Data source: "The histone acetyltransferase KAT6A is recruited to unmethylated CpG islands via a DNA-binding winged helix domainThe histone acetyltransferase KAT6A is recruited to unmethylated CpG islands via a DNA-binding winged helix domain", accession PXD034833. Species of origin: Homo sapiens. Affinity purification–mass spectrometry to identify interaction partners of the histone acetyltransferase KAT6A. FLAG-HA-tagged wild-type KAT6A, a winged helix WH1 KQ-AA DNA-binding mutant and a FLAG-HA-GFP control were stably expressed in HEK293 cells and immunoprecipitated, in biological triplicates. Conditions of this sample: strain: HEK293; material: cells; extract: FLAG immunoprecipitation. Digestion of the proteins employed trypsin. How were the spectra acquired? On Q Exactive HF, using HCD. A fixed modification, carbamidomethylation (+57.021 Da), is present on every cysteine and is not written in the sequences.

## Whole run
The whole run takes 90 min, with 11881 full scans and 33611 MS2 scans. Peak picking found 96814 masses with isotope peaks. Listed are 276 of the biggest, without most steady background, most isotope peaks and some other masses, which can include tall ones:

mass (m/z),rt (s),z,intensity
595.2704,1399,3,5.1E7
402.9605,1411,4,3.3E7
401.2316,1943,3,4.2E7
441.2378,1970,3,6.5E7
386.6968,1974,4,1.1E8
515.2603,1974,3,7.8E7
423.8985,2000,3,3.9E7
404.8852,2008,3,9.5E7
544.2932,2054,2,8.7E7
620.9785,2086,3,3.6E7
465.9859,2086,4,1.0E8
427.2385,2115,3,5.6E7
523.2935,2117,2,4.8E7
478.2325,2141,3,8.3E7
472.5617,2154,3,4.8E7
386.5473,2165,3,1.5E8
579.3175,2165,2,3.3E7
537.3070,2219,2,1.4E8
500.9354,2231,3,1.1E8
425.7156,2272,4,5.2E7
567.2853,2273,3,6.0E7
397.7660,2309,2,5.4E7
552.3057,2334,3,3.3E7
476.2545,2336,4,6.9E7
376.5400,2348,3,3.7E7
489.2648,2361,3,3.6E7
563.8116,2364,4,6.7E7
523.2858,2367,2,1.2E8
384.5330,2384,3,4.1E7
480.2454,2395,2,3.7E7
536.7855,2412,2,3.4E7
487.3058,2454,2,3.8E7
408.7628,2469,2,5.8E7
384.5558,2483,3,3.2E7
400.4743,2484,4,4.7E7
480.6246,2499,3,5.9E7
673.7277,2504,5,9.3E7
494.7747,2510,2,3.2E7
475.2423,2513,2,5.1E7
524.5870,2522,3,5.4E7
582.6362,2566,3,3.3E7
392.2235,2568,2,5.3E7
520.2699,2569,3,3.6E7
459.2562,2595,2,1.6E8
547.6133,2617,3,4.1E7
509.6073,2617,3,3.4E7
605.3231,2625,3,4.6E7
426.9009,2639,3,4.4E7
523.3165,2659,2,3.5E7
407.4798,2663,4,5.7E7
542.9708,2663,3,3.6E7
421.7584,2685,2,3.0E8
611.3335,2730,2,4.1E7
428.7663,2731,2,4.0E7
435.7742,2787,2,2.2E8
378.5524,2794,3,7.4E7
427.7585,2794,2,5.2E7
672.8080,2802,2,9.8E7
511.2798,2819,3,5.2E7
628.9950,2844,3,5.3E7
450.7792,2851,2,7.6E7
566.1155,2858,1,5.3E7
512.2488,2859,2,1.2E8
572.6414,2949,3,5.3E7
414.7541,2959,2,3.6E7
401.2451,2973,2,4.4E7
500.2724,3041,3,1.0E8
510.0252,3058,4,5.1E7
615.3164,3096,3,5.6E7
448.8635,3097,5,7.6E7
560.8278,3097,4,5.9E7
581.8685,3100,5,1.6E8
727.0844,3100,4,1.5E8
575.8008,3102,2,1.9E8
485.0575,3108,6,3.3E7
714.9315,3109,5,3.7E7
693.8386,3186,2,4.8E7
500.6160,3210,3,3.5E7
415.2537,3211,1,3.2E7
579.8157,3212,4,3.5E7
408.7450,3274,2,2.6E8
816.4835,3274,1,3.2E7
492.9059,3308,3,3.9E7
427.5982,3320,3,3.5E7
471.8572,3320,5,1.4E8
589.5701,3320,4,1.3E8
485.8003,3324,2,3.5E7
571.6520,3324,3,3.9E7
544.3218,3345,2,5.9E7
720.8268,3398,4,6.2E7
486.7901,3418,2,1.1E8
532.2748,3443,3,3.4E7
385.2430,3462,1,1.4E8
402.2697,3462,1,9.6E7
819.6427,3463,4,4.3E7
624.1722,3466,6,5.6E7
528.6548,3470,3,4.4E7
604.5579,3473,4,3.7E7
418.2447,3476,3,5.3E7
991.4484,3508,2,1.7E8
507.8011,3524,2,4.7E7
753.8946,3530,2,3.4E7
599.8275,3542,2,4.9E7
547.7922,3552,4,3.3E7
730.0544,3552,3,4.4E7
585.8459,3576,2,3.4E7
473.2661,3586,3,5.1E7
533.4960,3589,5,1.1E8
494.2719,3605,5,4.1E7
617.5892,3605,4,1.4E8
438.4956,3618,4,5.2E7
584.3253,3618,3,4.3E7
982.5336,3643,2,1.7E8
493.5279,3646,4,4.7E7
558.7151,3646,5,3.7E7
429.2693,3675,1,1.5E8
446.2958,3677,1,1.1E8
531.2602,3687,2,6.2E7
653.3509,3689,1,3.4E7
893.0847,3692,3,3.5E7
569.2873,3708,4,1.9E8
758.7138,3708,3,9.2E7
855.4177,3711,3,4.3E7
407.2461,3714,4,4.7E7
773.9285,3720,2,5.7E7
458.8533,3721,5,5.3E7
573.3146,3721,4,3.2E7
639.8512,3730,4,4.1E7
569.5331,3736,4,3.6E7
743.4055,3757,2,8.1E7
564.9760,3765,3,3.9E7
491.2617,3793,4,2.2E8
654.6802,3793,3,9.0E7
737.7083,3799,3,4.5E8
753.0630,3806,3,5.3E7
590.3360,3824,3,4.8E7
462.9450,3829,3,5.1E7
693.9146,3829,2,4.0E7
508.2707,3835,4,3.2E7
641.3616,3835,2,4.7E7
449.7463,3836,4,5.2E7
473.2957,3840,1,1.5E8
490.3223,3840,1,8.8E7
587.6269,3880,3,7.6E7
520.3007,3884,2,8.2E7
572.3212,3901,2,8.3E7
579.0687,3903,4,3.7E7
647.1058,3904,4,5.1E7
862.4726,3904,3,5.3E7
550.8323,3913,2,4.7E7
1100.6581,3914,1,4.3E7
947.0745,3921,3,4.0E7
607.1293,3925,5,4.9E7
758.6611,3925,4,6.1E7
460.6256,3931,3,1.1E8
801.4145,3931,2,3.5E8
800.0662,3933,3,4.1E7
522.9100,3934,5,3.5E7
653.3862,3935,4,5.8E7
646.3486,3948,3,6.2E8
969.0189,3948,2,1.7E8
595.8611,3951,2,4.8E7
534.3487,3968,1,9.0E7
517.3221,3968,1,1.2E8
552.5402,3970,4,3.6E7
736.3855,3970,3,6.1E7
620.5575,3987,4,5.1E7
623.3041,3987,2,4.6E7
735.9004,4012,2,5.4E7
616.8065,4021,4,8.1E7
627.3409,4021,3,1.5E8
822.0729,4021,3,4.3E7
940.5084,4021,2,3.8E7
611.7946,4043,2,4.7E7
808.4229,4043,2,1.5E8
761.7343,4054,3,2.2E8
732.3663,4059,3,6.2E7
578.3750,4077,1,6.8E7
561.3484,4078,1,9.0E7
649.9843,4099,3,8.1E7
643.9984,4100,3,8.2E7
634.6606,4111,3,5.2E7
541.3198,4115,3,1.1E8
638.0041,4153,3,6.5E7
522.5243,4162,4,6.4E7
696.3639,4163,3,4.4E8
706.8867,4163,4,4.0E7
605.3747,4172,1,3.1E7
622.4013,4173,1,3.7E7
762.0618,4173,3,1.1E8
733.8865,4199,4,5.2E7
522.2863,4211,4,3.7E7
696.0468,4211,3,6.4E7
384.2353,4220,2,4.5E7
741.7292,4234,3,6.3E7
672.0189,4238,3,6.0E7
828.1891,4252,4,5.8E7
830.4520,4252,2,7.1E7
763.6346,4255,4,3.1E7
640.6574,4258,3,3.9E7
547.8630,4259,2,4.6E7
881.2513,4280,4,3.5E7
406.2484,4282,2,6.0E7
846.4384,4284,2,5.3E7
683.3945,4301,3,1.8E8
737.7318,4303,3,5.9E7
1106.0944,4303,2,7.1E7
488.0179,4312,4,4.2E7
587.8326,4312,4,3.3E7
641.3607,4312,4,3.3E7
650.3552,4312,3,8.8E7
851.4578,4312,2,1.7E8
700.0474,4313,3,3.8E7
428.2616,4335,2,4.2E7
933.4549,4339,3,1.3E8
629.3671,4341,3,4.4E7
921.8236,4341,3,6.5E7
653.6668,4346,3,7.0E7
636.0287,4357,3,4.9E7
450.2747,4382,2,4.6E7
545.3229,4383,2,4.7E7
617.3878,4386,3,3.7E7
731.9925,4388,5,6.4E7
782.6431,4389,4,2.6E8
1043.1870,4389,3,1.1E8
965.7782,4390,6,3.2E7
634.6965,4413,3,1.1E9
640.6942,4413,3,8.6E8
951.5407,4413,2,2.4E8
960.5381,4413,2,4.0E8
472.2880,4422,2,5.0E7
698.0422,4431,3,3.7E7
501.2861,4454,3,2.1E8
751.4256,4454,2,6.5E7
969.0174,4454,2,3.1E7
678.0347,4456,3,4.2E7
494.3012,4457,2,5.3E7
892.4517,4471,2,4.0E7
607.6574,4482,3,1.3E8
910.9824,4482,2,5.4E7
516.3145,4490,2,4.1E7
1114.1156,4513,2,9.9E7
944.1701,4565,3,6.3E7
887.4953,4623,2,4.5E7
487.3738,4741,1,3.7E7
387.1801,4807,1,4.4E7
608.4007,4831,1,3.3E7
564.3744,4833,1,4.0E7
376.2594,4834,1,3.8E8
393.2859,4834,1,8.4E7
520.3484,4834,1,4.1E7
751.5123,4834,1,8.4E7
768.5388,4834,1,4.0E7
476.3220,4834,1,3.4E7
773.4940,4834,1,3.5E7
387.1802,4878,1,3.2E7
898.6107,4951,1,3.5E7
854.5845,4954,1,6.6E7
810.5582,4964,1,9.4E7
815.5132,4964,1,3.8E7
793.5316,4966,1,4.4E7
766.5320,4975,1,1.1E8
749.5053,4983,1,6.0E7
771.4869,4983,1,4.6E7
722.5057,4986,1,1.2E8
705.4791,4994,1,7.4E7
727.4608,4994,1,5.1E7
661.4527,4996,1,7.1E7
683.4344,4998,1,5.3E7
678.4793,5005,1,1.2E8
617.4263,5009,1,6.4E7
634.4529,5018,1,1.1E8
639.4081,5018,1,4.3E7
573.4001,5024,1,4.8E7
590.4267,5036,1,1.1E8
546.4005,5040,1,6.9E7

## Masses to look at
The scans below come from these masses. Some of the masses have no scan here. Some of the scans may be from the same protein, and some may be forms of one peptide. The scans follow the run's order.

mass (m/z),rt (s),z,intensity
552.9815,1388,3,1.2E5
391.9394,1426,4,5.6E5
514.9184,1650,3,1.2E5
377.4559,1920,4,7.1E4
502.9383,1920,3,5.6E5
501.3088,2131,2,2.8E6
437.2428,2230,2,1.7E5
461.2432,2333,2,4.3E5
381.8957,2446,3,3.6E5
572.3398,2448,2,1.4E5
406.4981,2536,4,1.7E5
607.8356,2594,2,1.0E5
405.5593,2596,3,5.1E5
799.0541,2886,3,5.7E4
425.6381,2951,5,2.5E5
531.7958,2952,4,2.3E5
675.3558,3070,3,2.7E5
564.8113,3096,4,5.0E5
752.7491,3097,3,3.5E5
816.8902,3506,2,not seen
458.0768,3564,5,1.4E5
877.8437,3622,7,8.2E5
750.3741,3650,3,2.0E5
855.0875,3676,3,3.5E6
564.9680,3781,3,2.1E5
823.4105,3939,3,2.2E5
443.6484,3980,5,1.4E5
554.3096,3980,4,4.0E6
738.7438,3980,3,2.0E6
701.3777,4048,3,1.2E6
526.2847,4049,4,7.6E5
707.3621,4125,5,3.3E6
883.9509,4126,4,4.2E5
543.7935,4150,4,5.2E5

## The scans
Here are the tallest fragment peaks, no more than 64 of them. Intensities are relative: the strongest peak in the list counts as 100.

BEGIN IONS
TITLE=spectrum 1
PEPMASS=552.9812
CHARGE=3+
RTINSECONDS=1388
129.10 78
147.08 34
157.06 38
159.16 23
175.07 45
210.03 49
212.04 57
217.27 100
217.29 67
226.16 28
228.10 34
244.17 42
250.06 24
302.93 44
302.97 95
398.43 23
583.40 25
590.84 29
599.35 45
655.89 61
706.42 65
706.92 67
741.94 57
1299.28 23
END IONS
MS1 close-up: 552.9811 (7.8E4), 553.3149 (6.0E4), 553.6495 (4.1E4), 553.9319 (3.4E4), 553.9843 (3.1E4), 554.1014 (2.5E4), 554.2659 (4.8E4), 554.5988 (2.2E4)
Top hit: SSATIQNETPKKKPK
ID confidence: 0.90
Fragment annotation:
- y2, 244.17
- y10^2, 599.35
- y11^2, 655.89
- y12^2, 706.42
- y13^2, 741.94
- b2, 175.07
- y1-H2O, 129.10
- y2-H2O, 226.16
- y10-NH3^2, 590.84
- b2-H2O, 157.06
- b3-H2O, 228.10
- a2, 147.08
- y12^2 iso1, 706.92

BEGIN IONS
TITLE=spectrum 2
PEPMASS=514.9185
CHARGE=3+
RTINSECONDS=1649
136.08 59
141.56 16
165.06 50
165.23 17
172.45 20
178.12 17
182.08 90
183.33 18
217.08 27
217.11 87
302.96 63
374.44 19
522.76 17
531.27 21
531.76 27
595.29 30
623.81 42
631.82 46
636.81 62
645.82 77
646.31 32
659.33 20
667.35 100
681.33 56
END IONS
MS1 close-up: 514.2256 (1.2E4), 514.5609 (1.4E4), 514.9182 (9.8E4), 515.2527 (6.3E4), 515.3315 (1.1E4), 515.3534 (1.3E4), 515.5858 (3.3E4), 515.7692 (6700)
Top hit: RGGYRQQQSQTAY
ID confidence: 0.90
Fragment annotation:
- y1, 182.08
- y10^2, 636.81
- b9^2, 531.27
- b10^2, 595.29
- b11^2, 645.82
- b12^2, 681.33
- b9-NH3^2, 522.76
- Y immonium, 136.08

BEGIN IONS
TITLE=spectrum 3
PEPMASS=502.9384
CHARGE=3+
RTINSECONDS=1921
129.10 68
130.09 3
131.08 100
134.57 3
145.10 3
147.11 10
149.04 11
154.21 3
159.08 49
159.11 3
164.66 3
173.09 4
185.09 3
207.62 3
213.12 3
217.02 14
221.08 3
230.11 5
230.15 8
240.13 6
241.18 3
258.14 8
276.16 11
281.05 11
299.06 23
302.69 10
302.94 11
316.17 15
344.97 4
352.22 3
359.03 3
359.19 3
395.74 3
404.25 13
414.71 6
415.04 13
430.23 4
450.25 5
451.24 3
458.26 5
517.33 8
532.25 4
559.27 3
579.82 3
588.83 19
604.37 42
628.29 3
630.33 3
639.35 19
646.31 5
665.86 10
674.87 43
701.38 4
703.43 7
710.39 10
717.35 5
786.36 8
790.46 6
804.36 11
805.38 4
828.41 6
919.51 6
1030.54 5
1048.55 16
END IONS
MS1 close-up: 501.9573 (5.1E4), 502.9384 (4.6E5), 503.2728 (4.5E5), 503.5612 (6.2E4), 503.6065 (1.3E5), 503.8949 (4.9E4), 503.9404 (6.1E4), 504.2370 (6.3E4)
Top hit: SAATKEESVSLKEK
ID confidence: 0.99
Fragment annotation:
- y1, 147.11
- y2, 276.16
- y3, 404.25
- y4, 517.33
- y5, 604.37
- y5^2, 302.69
- y6, 703.43
- y6^2, 352.22
- y7, 790.46
- y7^2, 395.74
- y8, 919.51
- y9, 1048.55
- y10^2, 588.83
- y11^2, 639.35
- y12^2, 674.87
- y12^3, 450.25
- y13^2, 710.39
- b2, 159.08
- b3, 230.11
- b7, 717.35
- b8, 804.36
- y1-H2O, 129.10
- y1-NH3, 130.09
- y2-H2O, 258.14
- y9-H2O, 1030.54
- y10-H2O^2, 579.82
- y12-H2O^2, 665.86
- y13-H2O^2, 701.38
- b8-H2O, 786.36
- a2, 131.08
- int. AT-CO, 145.10
- int. AT, 173.09
- int. TK, 230.15
- int. TKE, 359.19
- int. ATKE, 430.23
- int. SLKE, 458.26

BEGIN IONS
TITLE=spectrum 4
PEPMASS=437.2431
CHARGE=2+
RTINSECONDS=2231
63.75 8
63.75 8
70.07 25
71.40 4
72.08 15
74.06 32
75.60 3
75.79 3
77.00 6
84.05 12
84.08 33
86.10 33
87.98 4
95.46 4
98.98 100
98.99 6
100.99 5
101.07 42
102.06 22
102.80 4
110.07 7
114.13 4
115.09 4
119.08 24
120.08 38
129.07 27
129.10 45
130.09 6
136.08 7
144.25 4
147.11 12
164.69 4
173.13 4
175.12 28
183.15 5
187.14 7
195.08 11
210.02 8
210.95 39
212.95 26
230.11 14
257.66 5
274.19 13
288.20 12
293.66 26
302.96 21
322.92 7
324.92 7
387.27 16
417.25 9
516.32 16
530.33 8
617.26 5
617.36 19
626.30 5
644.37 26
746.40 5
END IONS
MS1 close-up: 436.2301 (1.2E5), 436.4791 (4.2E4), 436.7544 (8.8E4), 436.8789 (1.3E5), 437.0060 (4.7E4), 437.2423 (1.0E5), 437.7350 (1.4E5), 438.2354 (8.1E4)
Top hit: TQNLEIR
ID confidence: 0.98
Fragment annotation:
- y1, 175.12
- y2, 288.20
- y3, 417.25
- y4, 530.33
- y5, 644.37
- b2, 230.11
- a1, 74.06
- E-H2O immonium, 84.05
- L/I immonium, 86.10
- Q immonium, 101.07
- E immonium, 102.06

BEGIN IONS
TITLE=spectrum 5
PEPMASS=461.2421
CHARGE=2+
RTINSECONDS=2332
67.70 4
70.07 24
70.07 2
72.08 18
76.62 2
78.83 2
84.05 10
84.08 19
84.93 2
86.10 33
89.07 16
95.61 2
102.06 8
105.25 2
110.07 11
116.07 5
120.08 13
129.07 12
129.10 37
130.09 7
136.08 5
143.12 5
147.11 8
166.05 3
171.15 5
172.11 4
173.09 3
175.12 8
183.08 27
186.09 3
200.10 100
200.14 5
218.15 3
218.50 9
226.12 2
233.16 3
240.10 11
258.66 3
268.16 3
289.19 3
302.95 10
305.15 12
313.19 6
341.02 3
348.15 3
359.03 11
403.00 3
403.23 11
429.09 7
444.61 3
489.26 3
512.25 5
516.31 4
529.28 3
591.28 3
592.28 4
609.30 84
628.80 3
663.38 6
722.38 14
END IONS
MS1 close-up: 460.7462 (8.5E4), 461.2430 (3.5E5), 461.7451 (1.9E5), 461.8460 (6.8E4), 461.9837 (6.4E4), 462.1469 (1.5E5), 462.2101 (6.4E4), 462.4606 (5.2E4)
Top hit: AQIPSYSR
ID confidence: 0.95
Fragment annotation:
- y1, 175.12
- y4, 512.25
- y5, 609.30
- y5^2, 305.15
- y6, 722.38
- b2, 200.10
- b3, 313.19
- y5-H2O, 591.28
- y5-NH3, 592.28
- b2-NH3, 183.08
- a2, 172.11
- int. PSY, 348.15
- P immonium, 70.07
- Q-NH3 immonium, 84.05
- L/I immonium, 86.10
- Y immonium, 136.08

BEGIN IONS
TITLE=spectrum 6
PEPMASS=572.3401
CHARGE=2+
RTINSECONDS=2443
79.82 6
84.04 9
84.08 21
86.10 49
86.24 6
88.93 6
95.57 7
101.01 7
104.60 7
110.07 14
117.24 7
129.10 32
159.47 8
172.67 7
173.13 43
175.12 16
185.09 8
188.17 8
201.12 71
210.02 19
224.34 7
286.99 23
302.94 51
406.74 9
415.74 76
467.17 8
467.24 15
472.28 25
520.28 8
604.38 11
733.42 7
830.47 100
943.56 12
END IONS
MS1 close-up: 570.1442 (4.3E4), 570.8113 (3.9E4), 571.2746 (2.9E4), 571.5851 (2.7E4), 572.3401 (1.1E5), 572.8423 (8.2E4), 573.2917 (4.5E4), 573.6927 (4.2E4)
Top hit: SLLPEKTVTR
ID confidence: 0.99
Fragment annotation:
- y1, 175.12
- y5, 604.38
- y6, 733.42
- y7, 830.47
- y7^2, 415.74
- y8, 943.56
- y8^2, 472.28
- b2, 201.12
- y7-H2O^2, 406.74
- a2, 173.13
- E-H2O immonium, 84.04
- K-NH3 immonium, 84.08
- L/I immonium, 86.10

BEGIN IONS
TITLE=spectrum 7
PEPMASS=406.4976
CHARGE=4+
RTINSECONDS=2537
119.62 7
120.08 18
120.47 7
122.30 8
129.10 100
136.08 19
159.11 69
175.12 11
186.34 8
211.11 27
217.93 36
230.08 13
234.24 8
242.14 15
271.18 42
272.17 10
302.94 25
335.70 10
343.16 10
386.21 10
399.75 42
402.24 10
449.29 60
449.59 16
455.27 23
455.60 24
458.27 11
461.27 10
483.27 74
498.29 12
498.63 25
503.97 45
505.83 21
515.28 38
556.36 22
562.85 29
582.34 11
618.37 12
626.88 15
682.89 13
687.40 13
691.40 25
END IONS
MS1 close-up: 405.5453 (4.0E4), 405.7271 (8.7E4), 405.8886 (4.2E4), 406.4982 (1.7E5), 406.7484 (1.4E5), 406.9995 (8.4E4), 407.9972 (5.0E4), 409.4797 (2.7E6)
Top hit: LKEQNLVKELRPR
ID confidence: 0.99
Fragment annotation:
- y1, 175.12
- y2, 272.17
- y4^2, 271.18
- y5^2, 335.70
- y6^2, 399.75
- y7^2, 449.29
- y8^2, 505.83
- y9^2, 562.85
- y10^2, 626.88
- y11^2, 691.40
- y11^3, 461.27
- y12^3, 503.97
- y10-NH3^2, 618.37
- y11-NH3^2, 682.89
- parent-NH3^4, 402.24

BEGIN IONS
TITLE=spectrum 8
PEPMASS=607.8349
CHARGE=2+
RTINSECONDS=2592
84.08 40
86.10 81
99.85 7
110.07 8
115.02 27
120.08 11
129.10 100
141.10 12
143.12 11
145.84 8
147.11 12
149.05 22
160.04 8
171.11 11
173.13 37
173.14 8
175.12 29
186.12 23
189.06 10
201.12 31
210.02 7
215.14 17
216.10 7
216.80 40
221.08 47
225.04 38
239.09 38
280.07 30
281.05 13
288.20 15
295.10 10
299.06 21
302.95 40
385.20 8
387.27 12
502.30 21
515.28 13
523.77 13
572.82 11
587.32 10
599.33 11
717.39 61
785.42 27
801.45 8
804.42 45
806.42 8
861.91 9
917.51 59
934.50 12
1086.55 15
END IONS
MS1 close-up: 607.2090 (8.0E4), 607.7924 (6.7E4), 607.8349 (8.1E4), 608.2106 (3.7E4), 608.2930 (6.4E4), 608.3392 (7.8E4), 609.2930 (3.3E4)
Top hit: KGPQSLFNAPR
ID confidence: 0.98
Fragment annotation:
- y1, 175.12
- y6, 717.39
- y7, 804.42
- y9^2, 515.28
- y10, 1086.55
- b2, 186.12
- parent-NH3^2, 599.33
- K-NH3 immonium, 84.08
- L/I immonium, 86.10
- F immonium, 120.08

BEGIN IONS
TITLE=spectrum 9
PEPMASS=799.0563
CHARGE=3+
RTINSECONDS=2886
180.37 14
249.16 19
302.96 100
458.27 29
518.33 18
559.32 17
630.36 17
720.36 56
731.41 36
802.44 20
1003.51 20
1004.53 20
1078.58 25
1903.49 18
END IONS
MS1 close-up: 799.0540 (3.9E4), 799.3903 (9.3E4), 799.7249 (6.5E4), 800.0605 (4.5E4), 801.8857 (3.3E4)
Top hit: [Gln->pyro-Glu]-QKEAGLSQSHDDLSNATATPSVR
ID confidence: 0.90
Fragment annotation:
- y4, 458.27
- y5, 559.32
- y6, 630.36
- y7, 731.41
- y8, 802.44
- y10, 1003.51

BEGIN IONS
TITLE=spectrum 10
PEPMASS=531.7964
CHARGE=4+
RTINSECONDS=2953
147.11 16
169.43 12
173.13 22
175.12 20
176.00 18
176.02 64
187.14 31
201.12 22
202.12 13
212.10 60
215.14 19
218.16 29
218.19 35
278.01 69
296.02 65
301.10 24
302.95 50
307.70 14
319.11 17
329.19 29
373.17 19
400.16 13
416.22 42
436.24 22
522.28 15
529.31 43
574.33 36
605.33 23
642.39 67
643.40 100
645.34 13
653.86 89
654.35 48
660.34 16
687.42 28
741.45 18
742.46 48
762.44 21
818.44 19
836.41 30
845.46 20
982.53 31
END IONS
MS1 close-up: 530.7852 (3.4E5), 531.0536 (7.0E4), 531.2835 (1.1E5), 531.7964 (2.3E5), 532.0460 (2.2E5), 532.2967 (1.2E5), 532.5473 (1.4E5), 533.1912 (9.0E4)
Top hit: FKGQILMPNIGYGSNKKTK
ID confidence: 0.90
Fragment annotation:
- y1, 147.11
- y7, 762.44
- y9, 982.53
- y11^2, 605.33
- y12^2, 653.86
- y12^3, 436.24
- b5, 574.33
- b6, 687.42
- y12-NH3^2, 645.34

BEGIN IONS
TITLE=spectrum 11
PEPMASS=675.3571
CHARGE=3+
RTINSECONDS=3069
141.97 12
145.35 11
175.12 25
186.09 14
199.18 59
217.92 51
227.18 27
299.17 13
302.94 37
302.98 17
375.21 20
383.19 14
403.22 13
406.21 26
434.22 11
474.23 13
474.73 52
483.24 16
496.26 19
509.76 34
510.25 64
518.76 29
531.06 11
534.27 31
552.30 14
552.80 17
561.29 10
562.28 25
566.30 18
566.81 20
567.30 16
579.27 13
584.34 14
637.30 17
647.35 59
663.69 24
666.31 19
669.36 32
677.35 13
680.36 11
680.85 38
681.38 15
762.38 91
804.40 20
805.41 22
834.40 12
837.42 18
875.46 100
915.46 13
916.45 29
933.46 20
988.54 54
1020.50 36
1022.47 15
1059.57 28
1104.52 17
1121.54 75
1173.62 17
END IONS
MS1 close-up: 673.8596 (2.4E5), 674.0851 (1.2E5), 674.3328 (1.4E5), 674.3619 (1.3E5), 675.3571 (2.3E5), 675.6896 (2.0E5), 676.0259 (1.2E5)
Top hit: QGLTKDAHNALLDIQSSGR
ID confidence: 0.99
Fragment annotation:
- y1, 175.12
- y4, 406.21
- y5, 534.27
- y6, 647.35
- y7, 762.38
- y8, 875.46
- y9, 988.54
- y10, 1059.57
- y11, 1173.62
- b2, 186.09
- b3, 299.17
- b9^2, 483.24
- b10^2, 518.76
- y15-NH3^2, 804.40
- b4-NH3, 383.19
- b8-NH3, 834.40
- b9-H2O^2, 474.23
- b9-NH3^2, 474.73
- b10-H2O^2, 509.76
- b10-NH3^2, 510.25
- b11-H2O^2, 566.30
- b13-H2O^2, 680.36
- b13-NH3^2, 680.85
- parent-H2O^3, 669.36
- int. LL-CO, 199.18
- int. LL, 227.18
- b11-H2O^2 iso1, 566.81

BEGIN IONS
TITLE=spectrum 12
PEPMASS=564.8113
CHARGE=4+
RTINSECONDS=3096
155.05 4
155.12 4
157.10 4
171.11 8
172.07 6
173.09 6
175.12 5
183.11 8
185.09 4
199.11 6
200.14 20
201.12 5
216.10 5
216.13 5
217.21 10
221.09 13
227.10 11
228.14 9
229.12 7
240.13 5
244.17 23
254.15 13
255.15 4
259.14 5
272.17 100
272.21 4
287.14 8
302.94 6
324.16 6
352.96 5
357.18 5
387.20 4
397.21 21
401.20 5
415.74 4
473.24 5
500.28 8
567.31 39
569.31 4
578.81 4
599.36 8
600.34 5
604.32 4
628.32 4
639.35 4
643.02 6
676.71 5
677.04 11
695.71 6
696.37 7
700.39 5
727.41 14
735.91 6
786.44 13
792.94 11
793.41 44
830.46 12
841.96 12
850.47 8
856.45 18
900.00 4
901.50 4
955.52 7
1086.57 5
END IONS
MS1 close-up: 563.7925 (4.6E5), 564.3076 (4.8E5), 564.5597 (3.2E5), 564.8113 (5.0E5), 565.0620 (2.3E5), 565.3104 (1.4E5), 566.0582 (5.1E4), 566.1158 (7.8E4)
Top hit: GISAGAVQTAGKKGPQSLFNAPR isolated at M+1
ID confidence: 0.99
Fragment annotation:
- y1, 175.12
- y2, 272.17
- y5, 604.32
- y10, 1086.57
- y13^2, 700.39
- y14^2, 735.91
- y15^2, 786.44
- y16^2, 850.47
- y16^3, 567.31
- y19^3, 643.02
- y21^3, 695.71
- b2, 171.11
- b10, 856.45
- b19^2, 900.00
- y2-NH3, 255.15
- y14-NH3^2, 727.41
- y16-NH3^2, 841.96
- y19-NH3^2, 955.52
- b3-H2O, 240.13
- int. TA, 173.09
- int. IS-H2O, 183.11
- int. VQ-CO, 200.14
- int. IS, 201.12
- int. QS, 216.10
- int. VQ, 228.14

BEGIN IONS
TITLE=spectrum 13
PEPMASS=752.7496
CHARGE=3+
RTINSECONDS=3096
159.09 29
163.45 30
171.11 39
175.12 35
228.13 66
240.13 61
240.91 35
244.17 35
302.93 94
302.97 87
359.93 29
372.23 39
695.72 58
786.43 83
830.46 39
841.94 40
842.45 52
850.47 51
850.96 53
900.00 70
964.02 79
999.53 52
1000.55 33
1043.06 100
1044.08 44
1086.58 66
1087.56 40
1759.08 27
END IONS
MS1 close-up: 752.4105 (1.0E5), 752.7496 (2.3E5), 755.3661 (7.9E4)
Top hit: GISAGAVQTAGKKGPQSLFNAPR isolated at M+1
ID confidence: 0.90
Fragment annotation:
- y1, 175.12
- y10, 1086.58
- y15^2, 786.43
- y16^2, 850.47
- y19^2, 964.02
- y20^2, 999.53
- y21^2, 1043.06
- b2, 171.11
- b19^2, 900.00
- y16-NH3^2, 841.94
- b3-H2O, 240.13
- int. VQ, 228.13

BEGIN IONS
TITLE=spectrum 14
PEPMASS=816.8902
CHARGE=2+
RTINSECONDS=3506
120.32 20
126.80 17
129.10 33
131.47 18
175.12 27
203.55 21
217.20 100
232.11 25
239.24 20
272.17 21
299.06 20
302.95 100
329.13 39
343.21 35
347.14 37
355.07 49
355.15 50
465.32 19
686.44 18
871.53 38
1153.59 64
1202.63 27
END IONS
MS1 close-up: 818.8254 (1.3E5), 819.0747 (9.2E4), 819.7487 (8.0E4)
Top hit: [Gln->pyro-Glu]-QMGMTDDVSTIKAPR
ID confidence: 0.90
Fragment annotation:
- y1, 175.12
- y2, 272.17
- y3, 343.21
- y8, 871.53
- y11, 1202.63

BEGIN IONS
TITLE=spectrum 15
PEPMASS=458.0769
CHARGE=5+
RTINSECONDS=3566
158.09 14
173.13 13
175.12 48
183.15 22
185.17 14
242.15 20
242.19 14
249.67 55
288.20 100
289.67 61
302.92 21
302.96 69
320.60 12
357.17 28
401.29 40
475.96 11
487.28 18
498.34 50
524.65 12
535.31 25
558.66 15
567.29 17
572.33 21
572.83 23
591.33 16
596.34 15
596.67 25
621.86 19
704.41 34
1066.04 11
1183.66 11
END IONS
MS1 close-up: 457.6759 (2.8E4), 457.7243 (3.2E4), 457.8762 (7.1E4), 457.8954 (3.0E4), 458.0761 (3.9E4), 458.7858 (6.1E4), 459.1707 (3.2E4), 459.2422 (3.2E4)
Top hit: IQDLKVSLKPLHSVNNPILR isolated at M+2
ID confidence: 0.85
Not ruled out: another sequence or form 0.15
Fragment annotation:
- y1, 175.12
- y2, 288.20
- y3, 401.29
- y4, 498.34
- y4^2, 249.67
- b2, 242.15
- b3, 357.17
- b13^3, 487.28
- b16^3, 596.34
- y1-NH3, 158.09
- y10-H2O^2, 572.83
- y11-NH3^2, 621.86
- int. LK, 242.19
- b16^3 iso1, 596.67

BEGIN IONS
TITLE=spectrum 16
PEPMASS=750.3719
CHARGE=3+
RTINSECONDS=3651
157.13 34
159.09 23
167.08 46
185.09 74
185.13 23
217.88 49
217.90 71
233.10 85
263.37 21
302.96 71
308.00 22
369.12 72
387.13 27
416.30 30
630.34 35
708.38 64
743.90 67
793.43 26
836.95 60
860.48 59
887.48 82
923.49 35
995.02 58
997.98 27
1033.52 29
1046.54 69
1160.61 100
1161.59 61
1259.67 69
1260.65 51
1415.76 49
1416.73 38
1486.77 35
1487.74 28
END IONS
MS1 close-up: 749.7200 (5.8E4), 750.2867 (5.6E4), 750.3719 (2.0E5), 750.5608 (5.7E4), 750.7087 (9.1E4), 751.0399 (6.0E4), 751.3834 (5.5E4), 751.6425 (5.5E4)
Top hit: EMGSATSVAGVVNGESLEDIRK
ID confidence: 0.99
Fragment annotation:
- y3, 416.30
- y7, 860.48
- y9, 1046.54
- y10, 1160.61
- y11, 1259.67
- y11^2, 630.34
- y13, 1415.76
- y13^2, 708.38
- y14, 1486.77
- y14^2, 743.90
- y15^2, 793.43
- y16^2, 836.95
- y17^2, 887.48
- y20^2, 995.02
- b4-H2O, 387.13
- a2, 233.10

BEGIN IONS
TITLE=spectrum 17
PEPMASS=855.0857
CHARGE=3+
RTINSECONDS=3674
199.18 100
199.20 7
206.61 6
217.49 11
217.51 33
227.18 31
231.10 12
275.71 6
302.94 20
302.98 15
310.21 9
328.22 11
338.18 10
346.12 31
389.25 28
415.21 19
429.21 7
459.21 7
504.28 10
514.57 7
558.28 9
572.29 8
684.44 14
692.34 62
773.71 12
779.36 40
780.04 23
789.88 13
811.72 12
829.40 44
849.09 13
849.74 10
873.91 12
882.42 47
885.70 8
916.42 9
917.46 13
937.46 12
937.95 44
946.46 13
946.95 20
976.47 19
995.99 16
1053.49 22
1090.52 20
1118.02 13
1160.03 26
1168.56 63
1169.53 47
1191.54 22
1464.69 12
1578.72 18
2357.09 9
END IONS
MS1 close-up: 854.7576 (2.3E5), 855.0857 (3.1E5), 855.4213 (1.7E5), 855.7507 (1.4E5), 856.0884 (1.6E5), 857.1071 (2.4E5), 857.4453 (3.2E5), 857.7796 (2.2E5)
Top hit: unassigned

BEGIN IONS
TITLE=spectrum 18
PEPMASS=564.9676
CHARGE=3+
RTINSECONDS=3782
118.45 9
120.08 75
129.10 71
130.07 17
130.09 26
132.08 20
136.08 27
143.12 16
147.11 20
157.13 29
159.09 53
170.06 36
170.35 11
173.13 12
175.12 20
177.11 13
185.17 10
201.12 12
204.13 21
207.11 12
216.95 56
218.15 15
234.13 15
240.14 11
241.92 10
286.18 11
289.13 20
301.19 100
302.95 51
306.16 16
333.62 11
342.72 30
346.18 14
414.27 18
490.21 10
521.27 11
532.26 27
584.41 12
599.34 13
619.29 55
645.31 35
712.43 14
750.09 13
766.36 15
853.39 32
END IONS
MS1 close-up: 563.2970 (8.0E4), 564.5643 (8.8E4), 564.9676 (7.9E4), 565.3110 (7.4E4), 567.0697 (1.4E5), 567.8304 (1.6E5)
Top hit: LLRDTLQSFSWNGR
ID confidence: 0.99
Fragment annotation:
- y1, 175.12
- y3, 346.18
- y4, 532.26
- y5, 619.29
- y6, 766.36
- y7, 853.39
- b5, 599.34
- b6, 712.43
- F immonium, 120.08
- W immonium, 159.09

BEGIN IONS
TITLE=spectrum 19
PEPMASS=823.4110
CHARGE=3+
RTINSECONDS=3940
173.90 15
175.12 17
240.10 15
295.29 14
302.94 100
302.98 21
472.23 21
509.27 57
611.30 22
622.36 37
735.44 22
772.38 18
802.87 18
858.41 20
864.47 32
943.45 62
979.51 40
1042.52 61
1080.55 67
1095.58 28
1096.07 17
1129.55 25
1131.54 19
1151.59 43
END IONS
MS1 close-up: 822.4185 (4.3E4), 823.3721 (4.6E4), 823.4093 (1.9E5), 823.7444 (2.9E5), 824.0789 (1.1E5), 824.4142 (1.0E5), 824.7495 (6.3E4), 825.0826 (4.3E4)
Top hit: LAETRENEVSTSATDELLSQFK
ID confidence: 0.90
Fragment annotation:
- y4, 509.27
- y5, 622.36
- y6, 735.44
- y7, 864.47
- y8, 979.51
- y9, 1080.55
- y10, 1151.59
- b8, 943.45
- b8^2, 472.23
- b9, 1042.52
- b10, 1129.55
- b15^2, 802.87
- y11-NH3^2, 611.30
- b16-H2O^2, 858.41

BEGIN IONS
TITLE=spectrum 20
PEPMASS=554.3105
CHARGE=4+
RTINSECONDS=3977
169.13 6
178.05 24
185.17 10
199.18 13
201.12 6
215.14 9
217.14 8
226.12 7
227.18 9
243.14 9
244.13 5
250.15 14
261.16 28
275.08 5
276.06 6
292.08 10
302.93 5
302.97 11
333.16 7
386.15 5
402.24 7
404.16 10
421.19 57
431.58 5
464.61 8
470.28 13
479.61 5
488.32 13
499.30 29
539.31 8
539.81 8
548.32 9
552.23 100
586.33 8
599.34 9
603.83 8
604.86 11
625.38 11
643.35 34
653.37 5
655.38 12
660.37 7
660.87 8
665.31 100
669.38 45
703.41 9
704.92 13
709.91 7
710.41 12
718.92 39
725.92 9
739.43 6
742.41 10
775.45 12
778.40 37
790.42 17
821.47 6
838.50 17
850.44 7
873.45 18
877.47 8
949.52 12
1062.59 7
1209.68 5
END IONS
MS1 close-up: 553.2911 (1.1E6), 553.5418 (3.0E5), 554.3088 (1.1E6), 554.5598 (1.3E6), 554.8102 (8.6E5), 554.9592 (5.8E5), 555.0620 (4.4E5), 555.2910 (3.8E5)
Top hit: KFLVHNVKELEVLLMCNK
ID confidence: 0.99
Fragment annotation:
- y2, 261.16
- y3, 421.19
- y4, 552.23
- y5, 665.31
- y5^2, 333.16
- y6, 778.40
- y7, 877.47
- b4, 488.32
- b5, 625.38
- b6, 739.43
- b7, 838.50
- b9^2, 548.32
- b10^2, 604.86
- b11^2, 669.38
- b12^2, 718.92
- b12^3, 479.61
- b13^2, 775.45
- y2-NH3, 244.13
- y3-NH3, 404.16
- b7-NH3, 821.47
- b9-H2O^2, 539.31
- b9-NH3^2, 539.81
- b11-H2O^2, 660.37
- b11-NH3^2, 660.87
- b12-H2O^2, 709.91
- b12-NH3^2, 710.41
- int. LL-CO, 199.18
- int. EL-CO, 215.14
- int. LL, 227.18
- int. EL, 243.14
- int. CN, 275.08
- int. MC, 292.08

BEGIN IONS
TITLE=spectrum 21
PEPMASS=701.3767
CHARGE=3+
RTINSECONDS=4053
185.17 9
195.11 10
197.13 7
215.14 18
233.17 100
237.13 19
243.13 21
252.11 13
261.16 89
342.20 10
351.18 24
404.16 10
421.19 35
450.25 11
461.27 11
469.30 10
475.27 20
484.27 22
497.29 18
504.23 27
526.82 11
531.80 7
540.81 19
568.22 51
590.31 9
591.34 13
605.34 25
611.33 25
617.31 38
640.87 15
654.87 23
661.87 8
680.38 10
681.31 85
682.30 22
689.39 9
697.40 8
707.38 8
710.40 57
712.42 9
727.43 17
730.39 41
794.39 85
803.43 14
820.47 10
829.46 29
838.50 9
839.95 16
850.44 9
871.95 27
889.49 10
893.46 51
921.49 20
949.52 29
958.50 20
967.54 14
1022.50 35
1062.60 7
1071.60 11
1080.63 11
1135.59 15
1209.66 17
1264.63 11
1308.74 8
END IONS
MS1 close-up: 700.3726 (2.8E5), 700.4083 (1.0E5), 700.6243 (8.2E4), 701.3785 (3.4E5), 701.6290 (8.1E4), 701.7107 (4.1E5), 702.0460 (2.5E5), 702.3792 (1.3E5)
Top hit: FLVHNVKELEVLLM[Oxidation]CNK
ID confidence: 0.99
Fragment annotation:
- y3, 421.19
- y4, 568.22
- y5, 681.31
- y6, 794.39
- y7, 893.46
- y8, 1022.50
- y9, 1135.59
- y10, 1264.63
- y13^2, 803.43
- y14^2, 871.95
- b2, 261.16
- b4, 497.29
- b5, 611.33
- b6, 710.40
- b7, 838.50
- b8, 967.54
- b8^2, 484.27
- b9, 1080.63
- b9^2, 540.81
- b10, 1209.66
- b10^2, 605.34
- b11, 1308.74
- b11^2, 654.87
- b15^2, 921.49
- y3-NH3, 404.16
- y4-CH4SO, 504.23
- y5-CH4SO, 617.31
- y6-CH4SO, 730.39
- y7-CH4SO, 829.46
- y8-CH4SO, 958.50
- y14-CH4SO^2, 839.95
- b8-H2O, 949.52
- b8-H2O^2, 475.27
- b9-H2O^2, 531.80
- a2, 233.17
- a4, 469.30
- int. EL-CO, 215.14
- int. VH, 237.13
- int. EL, 243.13
- int. HN, 252.11
- int. LEV, 342.20
- int. VHN, 351.18
- int. VHNV, 450.25

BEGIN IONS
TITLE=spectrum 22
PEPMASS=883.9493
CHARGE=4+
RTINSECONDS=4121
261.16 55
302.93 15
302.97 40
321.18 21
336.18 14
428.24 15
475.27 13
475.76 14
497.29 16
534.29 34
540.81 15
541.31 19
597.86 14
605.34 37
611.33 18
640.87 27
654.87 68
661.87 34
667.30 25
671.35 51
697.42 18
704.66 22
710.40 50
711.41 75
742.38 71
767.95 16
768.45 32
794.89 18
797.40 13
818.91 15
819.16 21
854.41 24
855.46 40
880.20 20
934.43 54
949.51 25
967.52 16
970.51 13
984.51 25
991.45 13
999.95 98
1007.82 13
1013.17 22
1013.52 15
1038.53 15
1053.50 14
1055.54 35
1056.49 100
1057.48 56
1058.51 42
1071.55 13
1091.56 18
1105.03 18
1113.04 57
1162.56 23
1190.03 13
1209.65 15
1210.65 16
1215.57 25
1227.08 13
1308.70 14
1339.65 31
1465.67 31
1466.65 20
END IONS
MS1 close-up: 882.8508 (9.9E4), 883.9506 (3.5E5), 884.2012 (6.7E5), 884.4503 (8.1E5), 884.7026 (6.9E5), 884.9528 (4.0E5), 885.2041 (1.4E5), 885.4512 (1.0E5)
Against scan 21, the neutral mass is about 1430.66 Da heavier. Recurring here: scan 21's b4, b5, b6, b8, b9^2, b10, b10^2 and b11^2.
Top hit: FLVHNVKELEVLLMCNKSYCAEIAHNVSSK
ID confidence: 0.99
Fragment annotation:
- y3, 321.18
- y5, 534.29
- y6, 671.35
- y6^2, 336.18
- y7, 742.38
- y8, 855.46
- y8^2, 428.24
- y9, 984.51
- y10, 1055.54
- y11, 1215.57
- y13, 1465.67
- y14^2, 797.40
- y15^2, 854.41
- y16^2, 934.43
- y17^2, 999.95
- y18^2, 1056.49
- y18^3, 704.66
- y19^2, 1113.04
- y20^2, 1162.56
- y21^2, 1227.08
- y27^3, 1058.51
- y28^3, 1091.56
- y28^4, 818.91
- b2, 261.16
- b4, 497.29
- b5, 611.33
- b6, 710.40
- b8, 967.52
- b9^2, 540.81
- b10, 1209.65
- b10^2, 605.34
- b11^2, 654.87
- b12^2, 711.41
- b13^2, 767.95
- b16^2, 970.51
- b22^2, 1339.65
- b26^3, 1038.53
- b27^3, 1071.55
- y17-NH3^2, 991.45
- b8-H2O, 949.51
- b8-H2O^2, 475.27
- b8-NH3^2, 475.76
- b9^2 iso1, 541.31
- y28^4 iso1, 819.16
- b10 iso1, 1210.65

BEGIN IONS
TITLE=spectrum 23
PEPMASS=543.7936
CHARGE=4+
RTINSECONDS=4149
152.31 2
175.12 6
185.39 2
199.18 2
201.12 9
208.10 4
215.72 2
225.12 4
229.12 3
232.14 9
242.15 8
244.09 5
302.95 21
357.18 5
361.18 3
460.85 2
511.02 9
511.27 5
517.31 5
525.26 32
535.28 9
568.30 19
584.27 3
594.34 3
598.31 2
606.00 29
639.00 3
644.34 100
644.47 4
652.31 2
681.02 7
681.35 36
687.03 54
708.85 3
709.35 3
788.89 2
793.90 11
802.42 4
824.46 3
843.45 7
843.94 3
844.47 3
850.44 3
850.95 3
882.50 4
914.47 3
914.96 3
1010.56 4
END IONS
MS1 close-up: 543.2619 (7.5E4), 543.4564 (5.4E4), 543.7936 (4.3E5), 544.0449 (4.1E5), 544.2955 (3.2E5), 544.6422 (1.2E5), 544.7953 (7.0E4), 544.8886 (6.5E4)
Top hit: IQDIVGILRDFGAQREEGR
ID confidence: 0.99
Fragment annotation:
- y1, 175.12
- y2, 232.14
- y3, 361.18
- y9^2, 525.26
- y14^2, 802.42
- y14^3, 535.28
- y15^3, 568.30
- y16^3, 606.00
- y17^3, 644.34
- y18^3, 687.03
- b2, 242.15
- b3, 357.18
- y11-NH3^2, 652.31
- y12-NH3^2, 708.85
- y14-NH3^2, 793.90
- y15-NH3^2, 843.45
- b2-NH3, 225.12
- int. DI-CO, 201.12
- int. DI, 229.12
- int. QD, 244.09
- y12-NH3^2 iso1, 709.35

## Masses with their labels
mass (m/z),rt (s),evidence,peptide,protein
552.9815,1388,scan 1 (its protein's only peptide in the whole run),SSATIQNETPKKKPK,FAM76B (rests on one peptide)
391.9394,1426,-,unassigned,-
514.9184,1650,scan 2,RGGYRQQQSQTAY,EIF3C (or a close relative)
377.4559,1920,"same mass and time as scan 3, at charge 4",SAATKEESVSLKEK,CDK13
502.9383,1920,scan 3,SAATKEESVSLKEK,CDK13
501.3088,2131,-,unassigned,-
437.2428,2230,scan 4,TQNLEIR,HDX
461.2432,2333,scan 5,AQIPSYSR,HDX
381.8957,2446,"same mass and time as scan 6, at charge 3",SLLPEKTVTR,MRPS9
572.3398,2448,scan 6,SLLPEKTVTR,MRPS9
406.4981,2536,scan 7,LKEQNLVKELRPR,HIRA
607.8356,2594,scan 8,KGPQSLFNAPR,NOP2
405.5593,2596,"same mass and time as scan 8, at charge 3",KGPQSLFNAPR,NOP2
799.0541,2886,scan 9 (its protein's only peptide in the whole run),[Gln->pyro-Glu]-QKEAGLSQSHDDLSNATATPSVR,C2CD2L (rests on one peptide)
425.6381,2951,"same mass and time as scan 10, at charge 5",FKGQILMPNIGYGSNKKTK,RPL32
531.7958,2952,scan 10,FKGQILMPNIGYGSNKKTK,RPL32
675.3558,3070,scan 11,QGLTKDAHNALLDIQSSGR,EIF3C (or a close relative)
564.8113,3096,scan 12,GISAGAVQTAGKKGPQSLFNAPR isolated at M+1,NOP2
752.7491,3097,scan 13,GISAGAVQTAGKKGPQSLFNAPR isolated at M+1,NOP2
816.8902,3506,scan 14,[Gln->pyro-Glu]-QMGMTDDVSTIKAPR,CDK13
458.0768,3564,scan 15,IQDLKVSLKPLHSVNNPILR isolated at M+2,MAPKAPK5
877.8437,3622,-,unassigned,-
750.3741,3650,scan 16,EMGSATSVAGVVNGESLEDIRK,HIRA
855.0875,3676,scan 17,unassigned,-
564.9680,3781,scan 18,LLRDTLQSFSWNGR,MAPKAPK5
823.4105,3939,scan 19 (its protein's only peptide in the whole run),LAETRENEVSTSATDELLSQFK,CHD2 (rests on one peptide)
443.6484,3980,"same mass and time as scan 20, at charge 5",KFLVHNVKELEVLLMCNK,RPL32
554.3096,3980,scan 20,KFLVHNVKELEVLLMCNK,RPL32
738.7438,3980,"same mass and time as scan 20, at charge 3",KFLVHNVKELEVLLMCNK,RPL32
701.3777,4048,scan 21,FLVHNVKELEVLLM[Oxidation]CNK,RPL32
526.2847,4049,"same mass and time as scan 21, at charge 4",FLVHNVKELEVLLM[Oxidation]CNK,RPL32
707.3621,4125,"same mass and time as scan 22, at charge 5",FLVHNVKELEVLLMCNKSYCAEIAHNVSSK,RPL32
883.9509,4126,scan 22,FLVHNVKELEVLLMCNKSYCAEIAHNVSSK,RPL32
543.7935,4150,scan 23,IQDIVGILRDFGAQREEGR,NOP2

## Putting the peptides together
- Scans 2 and 11: 2 peptides of Eukaryotic translation initiation factor 3 subunit C (EIF3C, Q99613). These scans cover residues 623-641 and 901-913 of its 913 residues. Each could also come from a close relative.
- Scans 3 and 14: 2 peptides of Cyclin-dependent kinase 13 (CDK13, Q14004). These scans cover residues 570-583 and 1030-1044 of its 1512 residues.
- Scans 4 and 5: 2 peptides of Highly divergent homeobox (HDX, Q7Z353). These scans cover residues 257-263 and 318-325 of its 690 residues.
- Scans 7 and 16: 2 peptides of Protein HIRA (HIRA, P54198). These scans cover residues 422-443 and 593-605 of its 1017 residues.
- Scans 8, 12, 13 and 23: 3 peptides of 28S rRNA (cytosine(4447)-C(5))-methyltransferase (NOP2, P46087). These scans cover residues 80-102 and 243-261 of its 812 residues.
- Scans 10, 20, 21 and 22: 4 peptides of Large ribosomal subunit protein eL32 (RPL32, P62910). These scans cover residues 49-67 and 76-106 of its 135 residues.
- Scans 15 and 18: 2 peptides of MAP kinase-activated protein kinase 5 (MAPKAPK5, Q8IW41). These scans cover residues 342-361 and 431-444 of its 473 residues.